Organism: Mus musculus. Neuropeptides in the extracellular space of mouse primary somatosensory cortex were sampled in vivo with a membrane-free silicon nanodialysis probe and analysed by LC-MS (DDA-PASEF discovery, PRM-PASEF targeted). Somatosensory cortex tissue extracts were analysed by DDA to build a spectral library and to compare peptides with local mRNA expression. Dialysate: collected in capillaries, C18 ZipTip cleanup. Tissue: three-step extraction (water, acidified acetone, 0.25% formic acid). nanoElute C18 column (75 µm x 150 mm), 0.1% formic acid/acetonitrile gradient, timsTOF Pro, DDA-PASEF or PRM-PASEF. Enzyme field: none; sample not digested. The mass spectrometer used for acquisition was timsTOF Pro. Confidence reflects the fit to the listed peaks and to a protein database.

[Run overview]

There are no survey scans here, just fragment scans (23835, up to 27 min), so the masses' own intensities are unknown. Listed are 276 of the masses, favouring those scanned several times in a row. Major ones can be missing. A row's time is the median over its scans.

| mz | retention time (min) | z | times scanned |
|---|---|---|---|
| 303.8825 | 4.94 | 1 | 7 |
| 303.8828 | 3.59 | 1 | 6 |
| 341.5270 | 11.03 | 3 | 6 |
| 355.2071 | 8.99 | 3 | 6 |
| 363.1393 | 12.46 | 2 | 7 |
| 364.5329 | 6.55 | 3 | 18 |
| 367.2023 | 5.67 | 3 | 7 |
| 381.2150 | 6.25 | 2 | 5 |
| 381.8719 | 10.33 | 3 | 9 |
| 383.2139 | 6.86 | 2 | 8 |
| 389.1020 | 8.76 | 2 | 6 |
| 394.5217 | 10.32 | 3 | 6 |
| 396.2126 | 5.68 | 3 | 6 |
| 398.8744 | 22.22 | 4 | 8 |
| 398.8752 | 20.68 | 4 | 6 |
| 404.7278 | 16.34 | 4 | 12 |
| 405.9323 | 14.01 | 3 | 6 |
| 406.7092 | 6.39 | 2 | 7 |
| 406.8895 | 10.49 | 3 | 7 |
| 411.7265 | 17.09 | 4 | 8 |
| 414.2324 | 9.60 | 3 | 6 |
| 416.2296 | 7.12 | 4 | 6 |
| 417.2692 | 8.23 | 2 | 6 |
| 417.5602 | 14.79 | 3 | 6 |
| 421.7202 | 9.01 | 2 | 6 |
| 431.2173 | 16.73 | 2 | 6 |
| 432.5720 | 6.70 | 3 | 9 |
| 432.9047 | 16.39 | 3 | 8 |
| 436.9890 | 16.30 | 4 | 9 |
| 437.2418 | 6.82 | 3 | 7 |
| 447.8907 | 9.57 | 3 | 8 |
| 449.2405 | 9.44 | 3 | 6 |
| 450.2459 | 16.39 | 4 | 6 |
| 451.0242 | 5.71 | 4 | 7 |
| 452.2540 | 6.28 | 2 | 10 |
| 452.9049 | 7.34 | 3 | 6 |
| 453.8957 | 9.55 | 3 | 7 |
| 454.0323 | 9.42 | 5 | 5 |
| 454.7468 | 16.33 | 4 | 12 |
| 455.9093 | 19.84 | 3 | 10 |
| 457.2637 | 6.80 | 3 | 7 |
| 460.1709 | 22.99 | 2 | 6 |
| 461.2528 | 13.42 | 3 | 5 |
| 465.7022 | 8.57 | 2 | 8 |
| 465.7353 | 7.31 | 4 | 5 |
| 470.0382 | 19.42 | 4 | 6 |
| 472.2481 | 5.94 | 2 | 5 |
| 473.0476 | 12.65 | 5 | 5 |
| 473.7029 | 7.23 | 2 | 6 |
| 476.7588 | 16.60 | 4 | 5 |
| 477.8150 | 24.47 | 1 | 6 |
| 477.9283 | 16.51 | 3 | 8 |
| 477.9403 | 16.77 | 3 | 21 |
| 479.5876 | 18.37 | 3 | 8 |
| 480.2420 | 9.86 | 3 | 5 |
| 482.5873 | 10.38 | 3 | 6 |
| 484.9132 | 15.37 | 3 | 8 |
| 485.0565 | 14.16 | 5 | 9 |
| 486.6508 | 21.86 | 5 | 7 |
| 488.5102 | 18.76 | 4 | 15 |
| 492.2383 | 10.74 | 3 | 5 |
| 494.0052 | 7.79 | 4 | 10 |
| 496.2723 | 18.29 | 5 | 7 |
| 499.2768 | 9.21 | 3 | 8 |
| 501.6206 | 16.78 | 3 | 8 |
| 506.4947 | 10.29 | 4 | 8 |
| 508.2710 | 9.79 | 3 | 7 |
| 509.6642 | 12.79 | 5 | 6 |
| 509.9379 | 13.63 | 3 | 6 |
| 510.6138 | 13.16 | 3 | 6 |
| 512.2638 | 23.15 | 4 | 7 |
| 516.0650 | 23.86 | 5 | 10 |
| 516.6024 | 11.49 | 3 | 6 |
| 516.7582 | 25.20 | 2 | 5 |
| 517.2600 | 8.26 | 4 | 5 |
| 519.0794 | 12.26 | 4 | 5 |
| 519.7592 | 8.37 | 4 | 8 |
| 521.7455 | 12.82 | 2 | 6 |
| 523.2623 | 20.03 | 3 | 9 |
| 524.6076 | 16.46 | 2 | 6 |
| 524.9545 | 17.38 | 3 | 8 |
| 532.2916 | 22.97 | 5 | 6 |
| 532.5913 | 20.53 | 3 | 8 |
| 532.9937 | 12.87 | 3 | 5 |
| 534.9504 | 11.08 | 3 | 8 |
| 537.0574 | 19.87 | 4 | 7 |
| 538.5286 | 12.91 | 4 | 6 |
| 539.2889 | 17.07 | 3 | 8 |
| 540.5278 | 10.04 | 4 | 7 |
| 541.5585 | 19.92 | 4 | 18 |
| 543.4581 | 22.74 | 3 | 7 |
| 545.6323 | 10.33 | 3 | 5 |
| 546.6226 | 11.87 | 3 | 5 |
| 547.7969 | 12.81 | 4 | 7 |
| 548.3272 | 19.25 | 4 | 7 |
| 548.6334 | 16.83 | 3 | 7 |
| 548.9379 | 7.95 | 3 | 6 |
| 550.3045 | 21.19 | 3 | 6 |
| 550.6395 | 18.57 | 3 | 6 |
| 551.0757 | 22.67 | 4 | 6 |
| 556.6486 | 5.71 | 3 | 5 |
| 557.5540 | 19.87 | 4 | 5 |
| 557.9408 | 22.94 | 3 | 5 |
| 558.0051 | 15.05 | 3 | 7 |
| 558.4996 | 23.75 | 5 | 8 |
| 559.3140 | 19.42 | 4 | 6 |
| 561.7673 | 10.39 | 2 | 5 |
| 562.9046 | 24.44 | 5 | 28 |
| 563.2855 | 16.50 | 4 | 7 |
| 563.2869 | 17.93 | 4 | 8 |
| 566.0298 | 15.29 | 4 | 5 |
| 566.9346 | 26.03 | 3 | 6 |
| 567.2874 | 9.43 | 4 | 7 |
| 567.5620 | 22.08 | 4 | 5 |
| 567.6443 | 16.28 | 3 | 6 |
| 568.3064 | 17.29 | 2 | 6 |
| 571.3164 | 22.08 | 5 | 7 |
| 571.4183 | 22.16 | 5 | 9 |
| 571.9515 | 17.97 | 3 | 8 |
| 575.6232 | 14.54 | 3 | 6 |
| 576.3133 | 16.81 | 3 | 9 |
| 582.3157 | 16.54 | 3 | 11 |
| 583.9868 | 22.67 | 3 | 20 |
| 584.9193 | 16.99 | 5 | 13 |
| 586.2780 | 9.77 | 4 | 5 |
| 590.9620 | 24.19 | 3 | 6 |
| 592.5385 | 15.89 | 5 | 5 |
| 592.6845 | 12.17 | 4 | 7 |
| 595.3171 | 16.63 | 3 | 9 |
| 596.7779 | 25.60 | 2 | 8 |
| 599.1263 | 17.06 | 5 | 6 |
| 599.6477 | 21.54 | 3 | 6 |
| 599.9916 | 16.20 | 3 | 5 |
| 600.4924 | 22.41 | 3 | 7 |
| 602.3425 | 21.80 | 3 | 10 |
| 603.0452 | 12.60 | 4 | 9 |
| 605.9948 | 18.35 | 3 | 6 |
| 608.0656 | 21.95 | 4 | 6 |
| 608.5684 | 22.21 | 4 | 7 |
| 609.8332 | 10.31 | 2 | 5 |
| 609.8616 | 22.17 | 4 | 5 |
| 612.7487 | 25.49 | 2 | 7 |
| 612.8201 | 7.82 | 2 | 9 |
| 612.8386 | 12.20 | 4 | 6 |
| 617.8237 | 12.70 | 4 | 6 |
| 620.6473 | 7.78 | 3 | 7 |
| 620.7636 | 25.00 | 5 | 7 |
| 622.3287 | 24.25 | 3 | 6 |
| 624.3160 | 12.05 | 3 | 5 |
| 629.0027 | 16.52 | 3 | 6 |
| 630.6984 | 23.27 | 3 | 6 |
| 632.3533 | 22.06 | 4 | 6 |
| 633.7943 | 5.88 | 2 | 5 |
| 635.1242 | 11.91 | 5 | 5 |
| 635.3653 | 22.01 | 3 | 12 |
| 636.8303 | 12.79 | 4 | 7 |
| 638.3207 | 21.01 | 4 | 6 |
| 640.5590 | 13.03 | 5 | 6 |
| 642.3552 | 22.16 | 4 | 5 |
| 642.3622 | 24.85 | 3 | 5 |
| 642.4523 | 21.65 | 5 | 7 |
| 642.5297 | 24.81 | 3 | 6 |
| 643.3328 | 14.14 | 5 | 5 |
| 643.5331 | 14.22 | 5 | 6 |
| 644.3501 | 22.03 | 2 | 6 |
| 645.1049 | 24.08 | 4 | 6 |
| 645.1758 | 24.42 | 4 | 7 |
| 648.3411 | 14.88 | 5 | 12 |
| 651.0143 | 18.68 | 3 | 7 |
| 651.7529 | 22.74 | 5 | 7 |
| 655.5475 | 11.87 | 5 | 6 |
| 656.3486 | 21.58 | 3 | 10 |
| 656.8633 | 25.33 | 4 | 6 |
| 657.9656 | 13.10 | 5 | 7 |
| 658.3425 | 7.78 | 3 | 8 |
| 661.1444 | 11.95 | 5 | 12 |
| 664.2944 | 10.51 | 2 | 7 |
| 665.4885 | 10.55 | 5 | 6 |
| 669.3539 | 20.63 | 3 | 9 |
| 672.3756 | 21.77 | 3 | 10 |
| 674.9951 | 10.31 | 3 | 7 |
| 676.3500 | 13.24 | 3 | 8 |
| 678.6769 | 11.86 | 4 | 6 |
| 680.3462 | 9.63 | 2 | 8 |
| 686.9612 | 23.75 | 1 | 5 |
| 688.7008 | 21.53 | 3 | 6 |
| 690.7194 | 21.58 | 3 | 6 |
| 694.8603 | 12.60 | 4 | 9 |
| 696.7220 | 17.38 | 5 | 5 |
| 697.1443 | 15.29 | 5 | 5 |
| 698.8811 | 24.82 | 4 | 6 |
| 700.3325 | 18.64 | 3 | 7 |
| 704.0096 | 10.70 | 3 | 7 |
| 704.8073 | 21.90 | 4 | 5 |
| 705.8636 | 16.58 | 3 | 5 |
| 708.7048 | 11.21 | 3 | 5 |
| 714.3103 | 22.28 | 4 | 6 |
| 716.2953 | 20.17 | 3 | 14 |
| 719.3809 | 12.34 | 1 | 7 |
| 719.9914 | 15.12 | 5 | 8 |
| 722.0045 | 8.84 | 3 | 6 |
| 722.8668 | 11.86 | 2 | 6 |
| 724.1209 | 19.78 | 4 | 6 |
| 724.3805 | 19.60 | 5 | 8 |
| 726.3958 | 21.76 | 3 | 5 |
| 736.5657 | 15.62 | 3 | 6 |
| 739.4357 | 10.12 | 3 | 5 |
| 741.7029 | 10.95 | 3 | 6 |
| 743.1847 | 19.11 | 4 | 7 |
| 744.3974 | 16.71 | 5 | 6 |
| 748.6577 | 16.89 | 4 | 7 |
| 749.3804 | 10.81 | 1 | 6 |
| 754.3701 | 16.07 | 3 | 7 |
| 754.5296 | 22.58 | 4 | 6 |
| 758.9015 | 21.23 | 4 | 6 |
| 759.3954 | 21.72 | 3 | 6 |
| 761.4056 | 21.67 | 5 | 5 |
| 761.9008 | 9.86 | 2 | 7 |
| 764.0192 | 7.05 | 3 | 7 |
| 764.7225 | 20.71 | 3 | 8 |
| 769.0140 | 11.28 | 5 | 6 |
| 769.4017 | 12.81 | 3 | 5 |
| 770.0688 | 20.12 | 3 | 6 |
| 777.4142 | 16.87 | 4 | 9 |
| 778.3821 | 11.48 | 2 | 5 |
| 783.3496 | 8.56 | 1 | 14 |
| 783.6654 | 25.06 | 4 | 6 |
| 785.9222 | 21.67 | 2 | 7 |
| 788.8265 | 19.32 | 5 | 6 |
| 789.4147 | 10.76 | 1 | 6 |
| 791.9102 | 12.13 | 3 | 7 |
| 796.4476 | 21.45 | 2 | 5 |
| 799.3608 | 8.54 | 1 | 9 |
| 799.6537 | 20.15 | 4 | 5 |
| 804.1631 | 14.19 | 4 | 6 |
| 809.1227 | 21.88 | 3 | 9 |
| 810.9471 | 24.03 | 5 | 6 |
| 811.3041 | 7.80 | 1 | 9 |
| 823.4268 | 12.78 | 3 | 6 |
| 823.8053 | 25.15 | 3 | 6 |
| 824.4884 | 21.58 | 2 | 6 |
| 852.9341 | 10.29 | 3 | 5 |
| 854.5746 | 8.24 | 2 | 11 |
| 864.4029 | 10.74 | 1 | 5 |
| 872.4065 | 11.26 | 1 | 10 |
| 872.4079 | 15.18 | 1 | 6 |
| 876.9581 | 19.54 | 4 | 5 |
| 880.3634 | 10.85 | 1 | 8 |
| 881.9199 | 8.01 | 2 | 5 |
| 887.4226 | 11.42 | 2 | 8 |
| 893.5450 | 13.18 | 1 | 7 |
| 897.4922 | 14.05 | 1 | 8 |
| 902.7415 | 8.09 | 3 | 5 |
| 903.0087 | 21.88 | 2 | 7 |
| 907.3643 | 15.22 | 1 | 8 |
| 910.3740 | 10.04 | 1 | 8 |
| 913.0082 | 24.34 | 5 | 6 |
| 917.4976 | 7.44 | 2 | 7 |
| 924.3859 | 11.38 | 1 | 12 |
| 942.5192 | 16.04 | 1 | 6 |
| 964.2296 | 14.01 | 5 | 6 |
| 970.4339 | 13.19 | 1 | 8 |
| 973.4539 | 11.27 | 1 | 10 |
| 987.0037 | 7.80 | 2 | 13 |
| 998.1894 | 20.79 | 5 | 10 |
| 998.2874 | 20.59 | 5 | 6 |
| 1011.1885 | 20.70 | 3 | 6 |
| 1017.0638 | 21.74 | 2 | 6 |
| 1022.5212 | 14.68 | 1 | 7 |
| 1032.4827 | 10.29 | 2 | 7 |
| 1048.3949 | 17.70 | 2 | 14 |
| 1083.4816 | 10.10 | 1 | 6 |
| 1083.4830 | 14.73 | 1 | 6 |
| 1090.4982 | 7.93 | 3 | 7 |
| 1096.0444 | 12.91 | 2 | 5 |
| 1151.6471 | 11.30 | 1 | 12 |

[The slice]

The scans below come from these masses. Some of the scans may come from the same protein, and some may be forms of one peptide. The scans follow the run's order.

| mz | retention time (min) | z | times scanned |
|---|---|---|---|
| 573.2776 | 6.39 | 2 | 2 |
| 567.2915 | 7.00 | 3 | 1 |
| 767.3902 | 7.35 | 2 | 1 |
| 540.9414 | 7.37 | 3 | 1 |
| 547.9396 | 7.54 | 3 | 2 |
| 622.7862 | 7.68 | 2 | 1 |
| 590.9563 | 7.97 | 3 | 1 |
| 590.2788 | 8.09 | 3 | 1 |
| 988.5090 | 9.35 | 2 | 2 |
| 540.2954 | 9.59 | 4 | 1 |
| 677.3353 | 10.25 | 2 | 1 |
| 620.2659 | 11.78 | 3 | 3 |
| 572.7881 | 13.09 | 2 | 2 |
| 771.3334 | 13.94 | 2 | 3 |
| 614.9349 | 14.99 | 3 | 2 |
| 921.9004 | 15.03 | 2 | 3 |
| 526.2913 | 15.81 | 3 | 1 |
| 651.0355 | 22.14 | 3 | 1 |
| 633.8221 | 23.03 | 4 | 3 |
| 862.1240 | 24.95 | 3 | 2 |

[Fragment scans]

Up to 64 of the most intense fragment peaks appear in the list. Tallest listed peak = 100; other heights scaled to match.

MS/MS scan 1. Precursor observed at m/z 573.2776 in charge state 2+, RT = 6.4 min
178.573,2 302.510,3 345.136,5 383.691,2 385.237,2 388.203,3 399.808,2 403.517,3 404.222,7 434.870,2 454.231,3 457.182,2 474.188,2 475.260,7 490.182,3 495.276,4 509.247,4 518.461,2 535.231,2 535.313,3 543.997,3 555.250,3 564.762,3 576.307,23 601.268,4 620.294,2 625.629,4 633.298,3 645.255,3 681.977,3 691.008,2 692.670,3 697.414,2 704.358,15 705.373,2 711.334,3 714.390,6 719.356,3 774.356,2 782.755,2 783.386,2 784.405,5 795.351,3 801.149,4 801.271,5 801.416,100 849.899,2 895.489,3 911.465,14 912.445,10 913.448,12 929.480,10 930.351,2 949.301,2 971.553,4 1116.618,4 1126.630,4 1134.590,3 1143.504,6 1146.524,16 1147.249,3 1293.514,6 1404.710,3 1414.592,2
Peak identities: b(3) 345.14; y(4) 404.22; y(5) 475.26; prec-NH3++ 564.76; y(6) 576.31; y(7) 704.36; b(8)-H2O 795.35; y(8) 801.42; y(9)-H2O 911.47; y(9)-NH3 912.45; y(9) 929.48
Best match: SEQPQTAAARS (confidence 99%)
Protein: V-type proton ATPase subunit H (Atp6v1h, Q8BVE3)

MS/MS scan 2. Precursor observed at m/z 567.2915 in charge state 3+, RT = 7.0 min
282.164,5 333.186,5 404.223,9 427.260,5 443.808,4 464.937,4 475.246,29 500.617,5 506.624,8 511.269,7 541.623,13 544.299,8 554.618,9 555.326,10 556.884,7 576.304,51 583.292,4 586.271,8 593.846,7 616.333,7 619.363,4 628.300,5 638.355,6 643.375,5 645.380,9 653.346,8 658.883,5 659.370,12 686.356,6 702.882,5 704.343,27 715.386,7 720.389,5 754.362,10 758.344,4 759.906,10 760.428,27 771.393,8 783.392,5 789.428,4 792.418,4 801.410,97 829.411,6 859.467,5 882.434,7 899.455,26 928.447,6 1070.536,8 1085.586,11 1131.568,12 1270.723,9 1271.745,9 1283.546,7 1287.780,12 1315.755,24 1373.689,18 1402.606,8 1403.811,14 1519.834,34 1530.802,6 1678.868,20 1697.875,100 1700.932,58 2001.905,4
Relative to scan 1, the neutral mass is about 554.31 Da heavier. Shared peaks include scan 1's y(4), y(6) and y(8). Shifted by that mass: that scan's b(3) to 899.46 (b(8) here).
Peak identities: y(3) 333.19; y(4) 404.22; b(4) 427.26; b(5) 555.33; y(6) 576.30; y(12)-H2O++ 628.30; y(7)-H2O 686.36; b(7)-NH3 754.36; b(7) 771.39; y(8)-H2O 783.39; y(8) 801.41; b(8)-NH3 882.43; b(8) 899.46
Best match: GKQLQSEQPQTAAARS (confidence 90%)
Protein: V-type proton ATPase subunit H (Atp6v1h, Q8BVE3)

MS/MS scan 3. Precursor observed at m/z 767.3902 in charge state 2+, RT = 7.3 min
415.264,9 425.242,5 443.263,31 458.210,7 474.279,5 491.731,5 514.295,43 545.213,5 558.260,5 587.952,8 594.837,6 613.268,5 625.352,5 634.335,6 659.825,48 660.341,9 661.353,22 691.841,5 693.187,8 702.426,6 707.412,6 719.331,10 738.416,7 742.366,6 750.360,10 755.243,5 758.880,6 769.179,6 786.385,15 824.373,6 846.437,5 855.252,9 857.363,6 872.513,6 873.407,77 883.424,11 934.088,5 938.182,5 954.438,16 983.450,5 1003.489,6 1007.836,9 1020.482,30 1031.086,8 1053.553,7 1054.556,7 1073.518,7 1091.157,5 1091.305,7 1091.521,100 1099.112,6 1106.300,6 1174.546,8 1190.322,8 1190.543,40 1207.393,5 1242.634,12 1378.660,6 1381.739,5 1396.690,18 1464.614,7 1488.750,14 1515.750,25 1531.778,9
Peak identities: a(5) 415.26; b(5) 443.26; b(6) 514.30; prec-NH3++ 758.88; y(7) 786.39; y(8) 873.41; y(9) 1020.48; y(10)-H2O 1073.52; y(10) 1091.52
Best match: GSAKVAFSATRSTNH (confidence 90%)
Protein: Cerebellin-2 (Cbln2, Q8BGU2)

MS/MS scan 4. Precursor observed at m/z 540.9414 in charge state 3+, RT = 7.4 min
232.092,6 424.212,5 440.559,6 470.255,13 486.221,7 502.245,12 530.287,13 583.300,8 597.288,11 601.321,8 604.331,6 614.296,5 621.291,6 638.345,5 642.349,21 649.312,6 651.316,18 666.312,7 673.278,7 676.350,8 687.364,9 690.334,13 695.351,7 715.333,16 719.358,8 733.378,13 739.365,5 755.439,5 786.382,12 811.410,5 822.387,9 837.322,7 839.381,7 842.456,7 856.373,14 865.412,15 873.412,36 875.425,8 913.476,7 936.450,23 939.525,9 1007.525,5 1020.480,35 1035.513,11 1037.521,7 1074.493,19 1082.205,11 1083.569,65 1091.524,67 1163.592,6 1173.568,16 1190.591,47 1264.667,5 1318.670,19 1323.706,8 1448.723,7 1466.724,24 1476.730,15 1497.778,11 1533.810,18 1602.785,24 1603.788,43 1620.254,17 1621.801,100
Compared with scan 3, this peptide measures about 87.04 Da heavier. Shared peaks include that scan's y(7), y(8), y(9) and y(10). Shifted by that mass: scan 3's b(5) to 530.29 (b(6) here), b(6) to 601.32 (b(7) here).
Peak identities: b(3) 232.09; b(6) 530.29; b(7) 601.32; y(5) 614.30; b(14)++ 676.35; b(15)++ 733.38; y(7) 786.38; y(8) 873.41; b(11) 1007.53; y(9) 1020.48; y(10)-NH3 1074.49; y(10) 1091.52; y(11)-NH3 1173.57; y(11) 1190.59; y(12) 1318.67; b(15)-NH3 1448.72; y(14) 1476.73
Best match: SGSAKVAFSATRSTNH (confidence 99%)
Protein: Cerebellin-2 (Cbln2, Q8BGU2)

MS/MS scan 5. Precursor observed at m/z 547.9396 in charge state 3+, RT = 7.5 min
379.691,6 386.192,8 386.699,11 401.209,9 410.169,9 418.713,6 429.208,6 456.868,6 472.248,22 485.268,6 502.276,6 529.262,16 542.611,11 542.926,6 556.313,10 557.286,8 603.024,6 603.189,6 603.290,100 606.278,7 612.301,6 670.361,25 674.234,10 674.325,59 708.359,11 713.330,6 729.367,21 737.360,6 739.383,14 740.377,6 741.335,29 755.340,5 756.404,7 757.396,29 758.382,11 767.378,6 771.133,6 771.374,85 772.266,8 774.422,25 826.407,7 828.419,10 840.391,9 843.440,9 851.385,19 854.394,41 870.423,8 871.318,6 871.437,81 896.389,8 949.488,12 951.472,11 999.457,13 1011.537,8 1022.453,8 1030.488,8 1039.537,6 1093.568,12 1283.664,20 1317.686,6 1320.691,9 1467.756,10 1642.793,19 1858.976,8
Peak identities: y(7)++ 386.19; y(3) 401.21; y(4) 472.25; b(5) 556.31; y(5) 603.29; b(12)-H2O++ 612.30; b(6) 670.36; y(6) 674.33; b(7)-H2O 739.38; b(7)-NH3 740.38; b(7) 757.40; y(7) 771.37; a(8) 843.44; b(8)-NH3 854.39; b(8) 871.44; b(9)-NH3 951.47; b(10) 1039.54
Best match: LQRSANSNPAMAPRE (confidence 99%)
Protein: Somatostatin (Sst, P60041)

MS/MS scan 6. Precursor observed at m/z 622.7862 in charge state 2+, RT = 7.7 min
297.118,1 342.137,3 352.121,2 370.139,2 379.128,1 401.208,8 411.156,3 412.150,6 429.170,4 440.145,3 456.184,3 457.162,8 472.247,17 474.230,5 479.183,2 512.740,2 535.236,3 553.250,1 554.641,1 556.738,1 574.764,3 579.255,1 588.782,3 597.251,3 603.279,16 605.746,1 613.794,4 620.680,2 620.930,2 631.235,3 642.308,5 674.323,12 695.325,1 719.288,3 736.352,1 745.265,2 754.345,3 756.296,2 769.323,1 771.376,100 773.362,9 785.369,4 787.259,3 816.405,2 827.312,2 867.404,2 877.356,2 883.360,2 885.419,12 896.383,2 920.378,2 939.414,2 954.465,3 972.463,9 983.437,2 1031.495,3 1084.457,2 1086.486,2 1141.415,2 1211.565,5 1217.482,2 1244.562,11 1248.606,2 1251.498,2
Compared with scan 5, the neutral mass is about 397.24 Da lighter. Recurring here: scan 5's y(3), y(4), y(5), y(6) and y(7).
Peak identities: b(4)-H2O 342.14; y(3) 401.21; b(5)-H2O 456.18; b(5)-NH3 457.16; y(4) 472.25; y(10)-NH3++ 535.24; y(5) 603.28; y(6) 674.32; y(7)-NH3 754.35; b(8)-NH3 756.30; y(7) 771.38; y(8)-H2O 867.40; y(8) 885.42; y(9) 972.46; y(10) 1086.49; prec 1244.56
Best match: SANSNPAMAPRE (confidence 99%)
Protein: Somatostatin (Sst, P60041)

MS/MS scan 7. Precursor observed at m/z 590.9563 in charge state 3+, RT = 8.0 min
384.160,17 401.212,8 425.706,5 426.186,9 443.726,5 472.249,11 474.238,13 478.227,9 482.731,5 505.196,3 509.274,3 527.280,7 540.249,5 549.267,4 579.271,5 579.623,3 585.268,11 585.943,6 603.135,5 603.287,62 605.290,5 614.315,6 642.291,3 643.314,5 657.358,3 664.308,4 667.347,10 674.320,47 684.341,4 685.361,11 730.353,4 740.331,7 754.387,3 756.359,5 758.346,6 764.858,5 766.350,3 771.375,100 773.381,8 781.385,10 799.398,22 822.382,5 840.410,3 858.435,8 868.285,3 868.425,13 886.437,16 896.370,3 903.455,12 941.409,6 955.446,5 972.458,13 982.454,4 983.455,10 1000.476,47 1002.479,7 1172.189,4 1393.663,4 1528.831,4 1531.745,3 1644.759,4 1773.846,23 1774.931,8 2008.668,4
Compared with scan 5, this peptide measures about 129.05 Da heavier. The peaks in common include scan 5's y(3), y(4), y(5), y(6) and y(7). Shifted by that mass: scan 5's b(5) to 685.36 (b(6) here), b(6) to 799.40 (b(7) here), b(7) to 886.44 (b(8) here), b(8) to 1000.48 (b(9) here).
Peak identities: y(3) 401.21; b(8)++ 443.73; y(4) 472.25; y(9)-NH3++ 478.23; b(4)-H2O 509.27; b(10)++ 549.27; y(11)++ 579.27; prec-NH3+++ 585.27; y(5) 603.29; b(5) 614.32; b(6)-H2O 667.35; y(6) 674.32; b(6) 685.36; y(14)-NH3++ 756.36; y(14)++ 764.86; y(7) 771.38; b(7)-H2O 781.39; b(7) 799.40; a(8) 858.44; b(8)-H2O 868.43; b(8) 886.44; y(9)-NH3 955.45; y(9) 972.46; b(9)-H2O 982.45; b(9)-NH3 983.46; b(9) 1000.48
Best match: ELQRSANSNPAMAPRE (confidence 99%)
Protein: Somatostatin (Sst, P60041)

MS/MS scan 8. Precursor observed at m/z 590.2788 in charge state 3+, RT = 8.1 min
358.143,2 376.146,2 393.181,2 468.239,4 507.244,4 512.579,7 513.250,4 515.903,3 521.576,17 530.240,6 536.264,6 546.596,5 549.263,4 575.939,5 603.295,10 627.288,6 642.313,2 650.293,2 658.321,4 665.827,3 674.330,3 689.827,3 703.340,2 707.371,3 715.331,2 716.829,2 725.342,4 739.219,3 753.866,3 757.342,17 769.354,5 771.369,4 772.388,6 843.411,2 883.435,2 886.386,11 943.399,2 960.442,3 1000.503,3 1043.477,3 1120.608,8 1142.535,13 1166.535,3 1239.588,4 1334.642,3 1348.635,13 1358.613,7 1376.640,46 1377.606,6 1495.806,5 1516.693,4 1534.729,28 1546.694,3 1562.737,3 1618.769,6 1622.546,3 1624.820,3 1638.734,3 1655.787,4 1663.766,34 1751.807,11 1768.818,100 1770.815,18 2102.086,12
Peak identities: y(3) 393.18; y(4) 530.24; b(9)++ 536.26; y(5) 627.29; b(5) 642.31; b(6) 757.34; y(8) 883.44; b(7) 886.39; b(8) 943.40; b(10) 1142.54; b(11) 1239.59; b(12)-H2O 1358.61; b(12) 1376.64; a(13) 1534.73; b(13) 1562.74; y(14)-NH3 1638.73; y(14) 1655.79; b(14) 1663.77; prec 1768.82
Best match: [+42.0106]-ADERKDEGKAPHWTS (confidence 99%)
Protein: Microtubule-associated protein 2 (Map2, P20357)

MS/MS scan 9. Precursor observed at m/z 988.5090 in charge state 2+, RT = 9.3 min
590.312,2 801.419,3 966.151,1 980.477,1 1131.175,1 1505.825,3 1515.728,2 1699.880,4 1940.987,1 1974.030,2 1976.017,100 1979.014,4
Peak identities: y(8) 801.42; y(16) 1699.88; prec 1976.02
Best match: YLGKQLQSEQPQTAAARS (confidence 60%); alternatively other (confidence 40%)
Protein: V-type proton ATPase subunit H (Atp6v1h, Q8BVE3), if the peptide is right

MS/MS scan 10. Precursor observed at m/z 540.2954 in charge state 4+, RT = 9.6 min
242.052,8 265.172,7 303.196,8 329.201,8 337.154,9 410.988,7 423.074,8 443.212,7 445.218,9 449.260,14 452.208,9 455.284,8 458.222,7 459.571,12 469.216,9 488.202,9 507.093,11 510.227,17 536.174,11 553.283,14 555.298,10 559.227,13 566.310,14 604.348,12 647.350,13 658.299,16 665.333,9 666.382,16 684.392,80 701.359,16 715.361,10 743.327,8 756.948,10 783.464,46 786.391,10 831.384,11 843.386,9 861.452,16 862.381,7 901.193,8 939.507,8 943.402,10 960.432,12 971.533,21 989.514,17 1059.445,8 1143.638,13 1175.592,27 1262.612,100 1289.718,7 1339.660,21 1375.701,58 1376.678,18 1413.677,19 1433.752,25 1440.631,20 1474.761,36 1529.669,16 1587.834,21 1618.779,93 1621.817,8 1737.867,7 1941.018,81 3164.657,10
Peak identities: y(3) 303.20; b(4) 443.21; internal DKDV 458.22; b(6)-H2O 666.38; b(6) 684.39; b(7) 783.46; y(9) 989.51; y(11) 1175.59; y(12) 1262.61; y(13) 1375.70; y(14) 1474.76; y(15) 1587.83; y(18)-NH3 1941.02
Best match: SLQNKLVISEGKAEDKDVKG (confidence 90%)
Protein: Outer kinetochore KNL1 complex subunit ZWINT (Zwint, Q9CQU5)

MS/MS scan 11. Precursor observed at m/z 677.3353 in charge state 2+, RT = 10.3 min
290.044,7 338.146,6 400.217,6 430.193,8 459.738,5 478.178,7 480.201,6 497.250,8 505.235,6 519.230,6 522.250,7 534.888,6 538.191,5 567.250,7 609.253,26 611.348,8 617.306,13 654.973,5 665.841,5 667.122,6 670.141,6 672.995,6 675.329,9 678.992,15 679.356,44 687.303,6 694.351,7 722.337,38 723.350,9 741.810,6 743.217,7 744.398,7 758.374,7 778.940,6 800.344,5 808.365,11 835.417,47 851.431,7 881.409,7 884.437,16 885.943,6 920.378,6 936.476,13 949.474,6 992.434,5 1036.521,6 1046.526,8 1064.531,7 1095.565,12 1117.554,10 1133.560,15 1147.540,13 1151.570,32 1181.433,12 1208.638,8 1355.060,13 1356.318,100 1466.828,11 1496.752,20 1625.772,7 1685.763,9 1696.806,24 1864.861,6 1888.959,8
Peak identities: b(9)-H2O++ 459.74; y(5) 519.23; b(6) 609.25; b(7) 722.34; b(8) 835.42; b(9) 936.48; b(10)-H2O 1046.53; b(10) 1064.53; b(11)-H2O 1133.56; b(11) 1151.57
Best match: VDHGAEIITQSPS (confidence 95%)
Protein: Microtubule-associated protein 2 (Map2, P20357)

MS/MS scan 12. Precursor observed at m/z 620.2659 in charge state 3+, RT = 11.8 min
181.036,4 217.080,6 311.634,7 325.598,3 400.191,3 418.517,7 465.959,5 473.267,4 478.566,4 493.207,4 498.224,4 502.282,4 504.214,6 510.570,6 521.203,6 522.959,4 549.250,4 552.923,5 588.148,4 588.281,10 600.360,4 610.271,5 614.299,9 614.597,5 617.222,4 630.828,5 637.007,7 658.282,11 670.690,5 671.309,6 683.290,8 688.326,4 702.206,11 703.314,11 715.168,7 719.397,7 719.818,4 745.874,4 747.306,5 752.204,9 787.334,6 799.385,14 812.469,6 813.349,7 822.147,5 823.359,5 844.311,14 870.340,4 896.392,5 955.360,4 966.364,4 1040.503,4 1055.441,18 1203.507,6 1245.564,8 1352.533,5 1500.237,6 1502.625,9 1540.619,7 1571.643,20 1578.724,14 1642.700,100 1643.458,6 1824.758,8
Peak identities: b(2) 217.08; y(6)++ 400.19; y(4) 588.28; y(14)-NH3++ 813.35; y(7)-H2O 896.39; y(14) 1642.70
Best match: SEAAADREDDPNFFKM[+15.9949] (confidence 60%); alternatively other (confidence 40%)
Protein: Glutamate dehydrogenase 1, mitochondrial (Glud1, P26443), if the peptide is right

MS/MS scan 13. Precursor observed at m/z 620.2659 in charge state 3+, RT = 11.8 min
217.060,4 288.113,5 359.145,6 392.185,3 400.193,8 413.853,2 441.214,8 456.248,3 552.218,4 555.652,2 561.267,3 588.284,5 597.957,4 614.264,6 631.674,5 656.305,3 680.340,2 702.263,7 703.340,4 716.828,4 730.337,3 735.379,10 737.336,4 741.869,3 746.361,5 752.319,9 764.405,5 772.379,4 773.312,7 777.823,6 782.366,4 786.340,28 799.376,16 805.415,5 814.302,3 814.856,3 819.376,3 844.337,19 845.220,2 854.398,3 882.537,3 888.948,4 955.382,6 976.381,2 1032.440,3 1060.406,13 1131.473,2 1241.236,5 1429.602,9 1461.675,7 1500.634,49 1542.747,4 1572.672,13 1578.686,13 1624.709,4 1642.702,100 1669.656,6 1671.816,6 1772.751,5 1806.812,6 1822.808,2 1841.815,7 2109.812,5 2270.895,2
Peak identities: b(3) 288.11; y(6)++ 400.19; y(3) 441.21; y(4) 588.28; prec-H2O+++ 614.26; y(6)-CH4SO 735.38; y(13)-NH3++ 777.82; y(13)++ 786.34; y(6) 799.38; b(10) 1060.41; y(11) 1429.60; y(12) 1500.63; y(14)-H2O 1624.71; y(14) 1642.70
Best match: SEAAADREDDPNFFKM[+15.9949] (confidence 90%)
Protein: Glutamate dehydrogenase 1, mitochondrial (Glud1, P26443)

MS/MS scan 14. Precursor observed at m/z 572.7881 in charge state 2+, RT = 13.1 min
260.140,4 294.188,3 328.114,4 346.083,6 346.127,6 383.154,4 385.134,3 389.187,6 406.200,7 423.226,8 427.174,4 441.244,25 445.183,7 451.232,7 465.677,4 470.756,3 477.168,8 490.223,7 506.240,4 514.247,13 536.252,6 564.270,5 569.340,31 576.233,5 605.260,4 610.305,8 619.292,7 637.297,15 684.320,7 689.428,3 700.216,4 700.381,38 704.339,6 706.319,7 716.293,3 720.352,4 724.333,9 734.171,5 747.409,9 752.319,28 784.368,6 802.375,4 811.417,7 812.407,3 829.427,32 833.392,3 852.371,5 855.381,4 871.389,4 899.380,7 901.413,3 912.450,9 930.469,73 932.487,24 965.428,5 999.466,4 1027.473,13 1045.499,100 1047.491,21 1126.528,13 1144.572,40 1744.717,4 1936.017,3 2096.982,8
Peak identities: internal MK 260.14; b(4)-H2O 427.17; y(3) 441.24; y(8)-H2O++ 514.25; internal EMKF 536.25; prec-NH3++ 564.27; y(4) 569.34; b(5) 576.23; y(5) 700.38; b(6) 704.34; y(6)-H2O 811.42; y(6)-NH3 812.41; y(6) 829.43; b(7)-H2O 833.39; y(7)-H2O 912.45; y(7) 930.47; y(8)-H2O 1027.47; y(8) 1045.50; prec 1144.57
Best match: VDTEMKFFK (confidence 99%)
Protein: Secernin-1 (Scrn1, Q9CZC8)

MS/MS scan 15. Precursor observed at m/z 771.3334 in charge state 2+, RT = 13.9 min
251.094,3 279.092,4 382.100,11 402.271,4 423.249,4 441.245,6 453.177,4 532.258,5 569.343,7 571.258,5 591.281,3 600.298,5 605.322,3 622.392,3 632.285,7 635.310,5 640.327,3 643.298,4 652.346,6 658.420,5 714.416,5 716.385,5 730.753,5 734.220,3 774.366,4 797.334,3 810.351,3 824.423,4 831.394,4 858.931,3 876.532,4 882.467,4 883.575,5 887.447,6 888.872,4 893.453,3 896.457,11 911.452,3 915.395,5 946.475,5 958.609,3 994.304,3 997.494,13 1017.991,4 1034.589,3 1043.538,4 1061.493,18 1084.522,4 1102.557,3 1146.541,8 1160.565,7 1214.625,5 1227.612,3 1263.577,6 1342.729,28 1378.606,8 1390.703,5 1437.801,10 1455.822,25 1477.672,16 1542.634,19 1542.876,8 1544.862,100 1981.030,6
Peak identities: b(2) 279.09; b(3) 382.10; y(3) 441.25; y(4) 569.34; y(10)++ 632.29; y(5) 716.39; y(7)-CH4SO 882.47; y(7) 946.48; y(8)-CH4SO 997.49; y(8) 1061.49; y(9) 1160.57; y(10) 1263.58; y(11) 1378.61
Best match: YDCVDTEM[+15.9949]KFFK (confidence 99%)
Protein: Secernin-1 (Scrn1, Q9CZC8)

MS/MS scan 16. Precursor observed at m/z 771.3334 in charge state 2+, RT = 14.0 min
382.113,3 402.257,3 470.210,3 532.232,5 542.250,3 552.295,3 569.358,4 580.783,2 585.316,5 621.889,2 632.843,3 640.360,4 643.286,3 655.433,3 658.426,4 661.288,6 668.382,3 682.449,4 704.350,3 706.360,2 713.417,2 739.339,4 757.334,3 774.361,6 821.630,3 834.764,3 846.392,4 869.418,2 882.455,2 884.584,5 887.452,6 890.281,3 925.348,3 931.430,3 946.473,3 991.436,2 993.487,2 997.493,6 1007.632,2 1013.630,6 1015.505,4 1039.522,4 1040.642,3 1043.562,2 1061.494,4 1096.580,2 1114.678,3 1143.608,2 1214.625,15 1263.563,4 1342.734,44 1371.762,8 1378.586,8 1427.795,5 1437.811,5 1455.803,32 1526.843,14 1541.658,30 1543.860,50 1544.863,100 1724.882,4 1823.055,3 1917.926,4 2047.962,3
Same precursor as scan 15 and at about the same time. The peaks in common include scan 15's y(7), y(8), y(10) and y(11).
Peak identities: b(3) 382.11; y(9)++ 580.78; prec-CH4SO++ 739.34; y(7) 946.47; y(8)-CH4SO 997.49; y(8) 1061.49; y(10) 1263.56; y(11) 1378.59; prec 1541.66
Best match: YDCVDTEM[+15.9949]KFFK (confidence 90%)
Protein: Secernin-1 (Scrn1, Q9CZC8)

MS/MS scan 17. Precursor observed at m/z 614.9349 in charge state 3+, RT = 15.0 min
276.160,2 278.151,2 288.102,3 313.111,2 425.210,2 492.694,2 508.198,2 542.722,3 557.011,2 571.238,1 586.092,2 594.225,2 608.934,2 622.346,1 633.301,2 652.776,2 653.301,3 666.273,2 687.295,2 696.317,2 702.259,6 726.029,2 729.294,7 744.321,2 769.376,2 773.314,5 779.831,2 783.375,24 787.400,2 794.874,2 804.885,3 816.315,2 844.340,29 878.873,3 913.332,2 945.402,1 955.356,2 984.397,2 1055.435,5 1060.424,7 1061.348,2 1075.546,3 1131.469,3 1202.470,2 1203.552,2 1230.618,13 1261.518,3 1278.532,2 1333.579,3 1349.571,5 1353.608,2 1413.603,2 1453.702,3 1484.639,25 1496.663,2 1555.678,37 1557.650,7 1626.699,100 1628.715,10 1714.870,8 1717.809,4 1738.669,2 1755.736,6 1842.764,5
Against scan 13, this peptide measures about 15.99 Da lighter. The peaks in common include scan 13's b(10). Moved by the same mass: scan 13's y(6) to 783.38, y(11) to 1413.60, y(12) to 1484.64, y(14) to 1626.70.
Peak identities: y(2) 278.15; prec-H2O+++ 608.93; y(6) 783.38; b(9) 945.40; b(10) 1060.42; y(11) 1413.60; y(12) 1484.64; y(13) 1555.68; y(14) 1626.70; y(15) 1755.74
Best match: SEAAADREDDPNFFKM (confidence 99%)
Protein: Glutamate dehydrogenase 1, mitochondrial (Glud1, P26443)

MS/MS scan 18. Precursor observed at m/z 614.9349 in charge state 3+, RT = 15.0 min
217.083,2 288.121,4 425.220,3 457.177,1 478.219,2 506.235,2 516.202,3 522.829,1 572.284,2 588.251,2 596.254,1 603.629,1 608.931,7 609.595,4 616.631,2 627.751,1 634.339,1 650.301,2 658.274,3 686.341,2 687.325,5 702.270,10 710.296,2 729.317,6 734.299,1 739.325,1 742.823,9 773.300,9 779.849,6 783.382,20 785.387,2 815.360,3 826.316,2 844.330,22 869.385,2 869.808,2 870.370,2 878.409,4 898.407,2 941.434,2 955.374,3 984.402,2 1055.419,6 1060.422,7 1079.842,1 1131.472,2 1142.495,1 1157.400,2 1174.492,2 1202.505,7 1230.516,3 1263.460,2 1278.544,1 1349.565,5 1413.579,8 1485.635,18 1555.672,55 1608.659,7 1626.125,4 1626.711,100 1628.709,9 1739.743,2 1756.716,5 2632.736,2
The same precursor as scan 17 and at about the same time. The peaks in common include that scan's b(10), y(6), y(13) and y(14).
Peak identities: b(2) 217.08; b(3) 288.12; y(3) 425.22; internal PNFF 506.24; internal DRED 516.20; y(4) 572.28; prec-H2O+++ 608.93; b(12)-NH3++ 627.75; y(5) 686.34; y(12)++ 742.82; y(6) 783.38; y(15)-H2O++ 869.39; y(7) 898.41; b(10) 1060.42; y(9) 1142.50; y(13) 1555.67; y(14) 1626.71
Best match: SEAAADREDDPNFFKM (confidence 99%)
Protein: Glutamate dehydrogenase 1, mitochondrial (Glud1, P26443)

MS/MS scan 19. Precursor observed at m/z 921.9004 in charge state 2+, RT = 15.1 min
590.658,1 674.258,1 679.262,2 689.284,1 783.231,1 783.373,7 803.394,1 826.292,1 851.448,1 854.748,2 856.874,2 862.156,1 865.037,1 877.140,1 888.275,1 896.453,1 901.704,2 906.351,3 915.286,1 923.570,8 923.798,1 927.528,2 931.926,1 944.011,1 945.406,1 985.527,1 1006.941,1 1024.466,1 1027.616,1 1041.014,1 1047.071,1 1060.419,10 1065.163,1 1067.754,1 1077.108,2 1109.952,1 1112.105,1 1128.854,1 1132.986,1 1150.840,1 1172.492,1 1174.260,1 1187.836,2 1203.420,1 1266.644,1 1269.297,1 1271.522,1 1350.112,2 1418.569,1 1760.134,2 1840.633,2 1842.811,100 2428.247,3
Same neutral mass as scan 17, at another charge and at about the same time. Recurring here: scan 17's b(9), b(10) and y(6).
Peak identities: y(6) 783.37; b(9) 945.41; b(10) 1060.42; b(12) 1271.52; b(13) 1418.57
Best match: SEAAADREDDPNFFKM (confidence 90%)
Protein: Glutamate dehydrogenase 1, mitochondrial (Glud1, P26443)

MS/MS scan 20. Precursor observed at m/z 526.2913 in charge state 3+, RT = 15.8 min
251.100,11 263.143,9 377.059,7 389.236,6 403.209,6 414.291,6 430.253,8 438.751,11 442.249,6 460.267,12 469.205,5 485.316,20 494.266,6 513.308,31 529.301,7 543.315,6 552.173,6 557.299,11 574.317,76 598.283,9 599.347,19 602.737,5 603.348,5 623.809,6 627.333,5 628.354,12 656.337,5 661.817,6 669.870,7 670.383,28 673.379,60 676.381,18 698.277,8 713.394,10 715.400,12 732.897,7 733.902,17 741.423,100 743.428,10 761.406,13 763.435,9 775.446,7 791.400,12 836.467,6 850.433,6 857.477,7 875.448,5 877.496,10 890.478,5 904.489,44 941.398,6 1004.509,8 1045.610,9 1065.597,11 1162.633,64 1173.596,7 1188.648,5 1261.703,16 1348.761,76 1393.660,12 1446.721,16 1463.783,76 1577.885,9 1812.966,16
Peak identities: y(3) 389.24; y(5)-NH3 557.30; y(5) 574.32; b(5) 599.35; b(6) 670.38; y(6) 673.38; b(7) 741.42; y(7) 836.47; y(8)-NH3 890.48; b(8) 904.49; b(11) 1188.65; y(12) 1348.76; y(13) 1463.78
Best match: LDLRTAAYVNAIEK (confidence 99%)
Protein: Glutamate dehydrogenase 1, mitochondrial (Glud1, P26443)

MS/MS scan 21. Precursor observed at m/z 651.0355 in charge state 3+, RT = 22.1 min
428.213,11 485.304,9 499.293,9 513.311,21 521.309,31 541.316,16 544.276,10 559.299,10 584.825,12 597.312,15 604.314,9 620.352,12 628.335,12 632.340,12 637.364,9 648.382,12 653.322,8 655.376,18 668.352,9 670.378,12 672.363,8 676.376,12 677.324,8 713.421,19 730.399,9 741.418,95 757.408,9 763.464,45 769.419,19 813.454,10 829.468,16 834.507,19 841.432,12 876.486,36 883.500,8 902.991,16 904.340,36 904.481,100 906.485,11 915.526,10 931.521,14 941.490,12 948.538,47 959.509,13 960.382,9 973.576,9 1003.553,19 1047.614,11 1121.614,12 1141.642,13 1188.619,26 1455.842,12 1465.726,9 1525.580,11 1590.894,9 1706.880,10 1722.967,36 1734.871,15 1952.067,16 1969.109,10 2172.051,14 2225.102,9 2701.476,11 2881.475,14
Relative to scan 20, the neutral mass is about 374.23 Da heavier. The peaks in common include that scan's b(6), b(7) and b(8). Moved by the same mass: that scan's y(3) to 763.46 (y(6) here), y(5) to 948.54 (y(8) here), y(6) to 1047.61 (y(9) here), y(12) to 1722.97 (y(15) here).
Peak identities: internal NAIE 428.21; b(10)++ 559.30; y(11)-H2O++ 632.34; y(12)-NH3++ 668.35; b(6) 670.38; a(7) 713.42; b(7) 741.42; y(6) 763.46; b(15)++ 829.47; y(7) 834.51; a(8) 876.49; b(16)++ 902.99; b(8) 904.48; y(8)-NH3 931.52; y(8) 948.54; b(9) 1003.55; y(9) 1047.61; b(11) 1188.62; y(15) 1722.97
Best match: LDLRTAAYVNAIEKVFK (confidence 99%)
Protein: Glutamate dehydrogenase 1, mitochondrial (Glud1, P26443)

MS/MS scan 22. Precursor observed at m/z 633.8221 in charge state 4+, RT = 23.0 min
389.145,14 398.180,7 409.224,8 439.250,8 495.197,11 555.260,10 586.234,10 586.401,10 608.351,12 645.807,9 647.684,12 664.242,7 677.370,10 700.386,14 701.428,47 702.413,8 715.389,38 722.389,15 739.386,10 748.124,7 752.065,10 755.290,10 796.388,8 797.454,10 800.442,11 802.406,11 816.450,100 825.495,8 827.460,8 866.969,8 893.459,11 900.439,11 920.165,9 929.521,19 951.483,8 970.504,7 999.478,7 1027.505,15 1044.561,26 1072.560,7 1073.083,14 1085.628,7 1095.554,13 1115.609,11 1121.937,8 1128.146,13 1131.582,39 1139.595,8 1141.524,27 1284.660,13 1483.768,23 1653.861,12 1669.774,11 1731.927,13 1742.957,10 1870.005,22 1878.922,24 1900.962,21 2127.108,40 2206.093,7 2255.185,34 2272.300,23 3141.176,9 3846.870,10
Peak identities: b(3) 389.15; y(5) 586.40; y(6) 701.43; y(18)+++ 715.39; y(7) 816.45; y(8) 929.52; y(17)-H2O++ 970.50; y(9) 1044.56; y(18)++ 1072.56; y(10) 1131.58; y(13)-H2O 1483.77; y(15) 1742.96; y(18)-NH3 2127.11; y(19)-NH3 2255.19
Best match: MEQWSQLKEQISDIDDAVRKL (confidence 90%)
Protein: Activated RNA polymerase II transcriptional coactivator p15 (Sub1, P11031)

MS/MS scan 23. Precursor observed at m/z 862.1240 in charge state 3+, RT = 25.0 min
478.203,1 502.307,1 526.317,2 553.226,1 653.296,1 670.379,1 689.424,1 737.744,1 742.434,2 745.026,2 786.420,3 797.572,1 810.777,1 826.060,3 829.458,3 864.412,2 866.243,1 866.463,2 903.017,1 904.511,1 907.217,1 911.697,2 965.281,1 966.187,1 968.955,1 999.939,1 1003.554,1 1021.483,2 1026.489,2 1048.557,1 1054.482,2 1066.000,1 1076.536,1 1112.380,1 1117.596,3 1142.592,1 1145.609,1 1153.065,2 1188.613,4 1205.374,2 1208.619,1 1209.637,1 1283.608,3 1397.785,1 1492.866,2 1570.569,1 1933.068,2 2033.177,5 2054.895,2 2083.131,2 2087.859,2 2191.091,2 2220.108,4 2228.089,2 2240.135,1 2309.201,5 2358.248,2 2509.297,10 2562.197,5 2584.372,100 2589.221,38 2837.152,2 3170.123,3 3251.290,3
Compared with scan 21, this peptide measures about 633.27 Da heavier. Shared peaks include scan 21's b(6), b(9), b(11) and b(15)++.
Peak identities: y(5) 553.23; b(6) 670.38; b(15)++ 829.46; b(16)++ 903.02; b(9) 1003.55; b(10) 1117.60; b(11) 1188.61; b(17) 1933.07; b(22) 2509.30; prec 2584.37
Best match: LDLRTAAYVNAIEKVFKVYNEAG (confidence 90%)
Protein: Glutamate dehydrogenase 1, mitochondrial (Glud1, P26443)

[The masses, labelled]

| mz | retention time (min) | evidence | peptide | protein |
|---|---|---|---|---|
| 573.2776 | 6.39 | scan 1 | SEQPQTAAARS | Atp6v1h |
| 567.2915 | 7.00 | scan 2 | GKQLQSEQPQTAAARS | Atp6v1h |
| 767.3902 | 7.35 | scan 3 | GSAKVAFSATRSTNH | Cbln2 |
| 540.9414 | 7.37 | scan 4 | SGSAKVAFSATRSTNH | Cbln2 |
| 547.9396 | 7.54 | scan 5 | LQRSANSNPAMAPRE | Sst |
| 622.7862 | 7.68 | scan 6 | SANSNPAMAPRE | Sst |
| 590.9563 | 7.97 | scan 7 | ELQRSANSNPAMAPRE | Sst |
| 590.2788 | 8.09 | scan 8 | [+42.0106]-ADERKDEGKAPHWTS | Map2 |
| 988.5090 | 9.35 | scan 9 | YLGKQLQSEQPQTAAARS (uncertain) | Atp6v1h, if the peptide is right |
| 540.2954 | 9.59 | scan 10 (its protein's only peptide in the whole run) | SLQNKLVISEGKAEDKDVKG | Zwint (rests on one peptide) |
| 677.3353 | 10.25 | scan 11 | VDHGAEIITQSPS | Map2 |
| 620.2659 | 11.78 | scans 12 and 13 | SEAAADREDDPNFFKM[+15.9949] | Glud1 |
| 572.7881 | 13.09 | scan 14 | VDTEMKFFK | Scrn1 |
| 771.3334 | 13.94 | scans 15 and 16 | YDCVDTEM[+15.9949]KFFK | Scrn1 |
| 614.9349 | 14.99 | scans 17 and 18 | SEAAADREDDPNFFKM | Glud1 |
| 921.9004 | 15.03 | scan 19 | SEAAADREDDPNFFKM | Glud1 |
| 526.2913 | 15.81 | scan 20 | LDLRTAAYVNAIEK | Glud1 |
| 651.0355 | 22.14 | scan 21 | LDLRTAAYVNAIEKVFK | Glud1 |
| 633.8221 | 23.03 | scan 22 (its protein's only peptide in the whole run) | MEQWSQLKEQISDIDDAVRKL | Sub1 (rests on one peptide) |
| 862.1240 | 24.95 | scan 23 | LDLRTAAYVNAIEKVFKVYNEAG | Glud1 |

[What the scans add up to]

- Scans 1 and 2: 2 peptides of V-type proton ATPase subunit H (Atp6v1h, Q8BVE3). These scans cover residues 468-483 of its 483 residues. Scan 9 may belong here too.
- Scans 3 and 4: 2 peptides of Cerebellin-2 (Cbln2, Q8BGU2). These scans cover residues 88-103 of its 224 residues.
- Scans 5, 6 and 7: 3 peptides of Somatostatin (Sst, P60041). These scans cover residues 85-100 of its 116 residues.
- Scans 8 and 11: 2 peptides of Microtubule-associated protein 2 (Map2, P20357). These scans cover residues 2-16 and 1773-1785 of its 1828 residues.
- Scans 13, 17, 18, 19, 20, 21 and 23: 4 peptides of Glutamate dehydrogenase 1, mitochondrial (Glud1, P26443). These scans cover residues 54-69 and 532-554 of its 558 residues. Scan 12 may belong here too.
- Scans 14, 15 and 16: 2 peptides of Secernin-1 (Scrn1, Q9CZC8). These scans cover residues 403-414 of its 414 residues.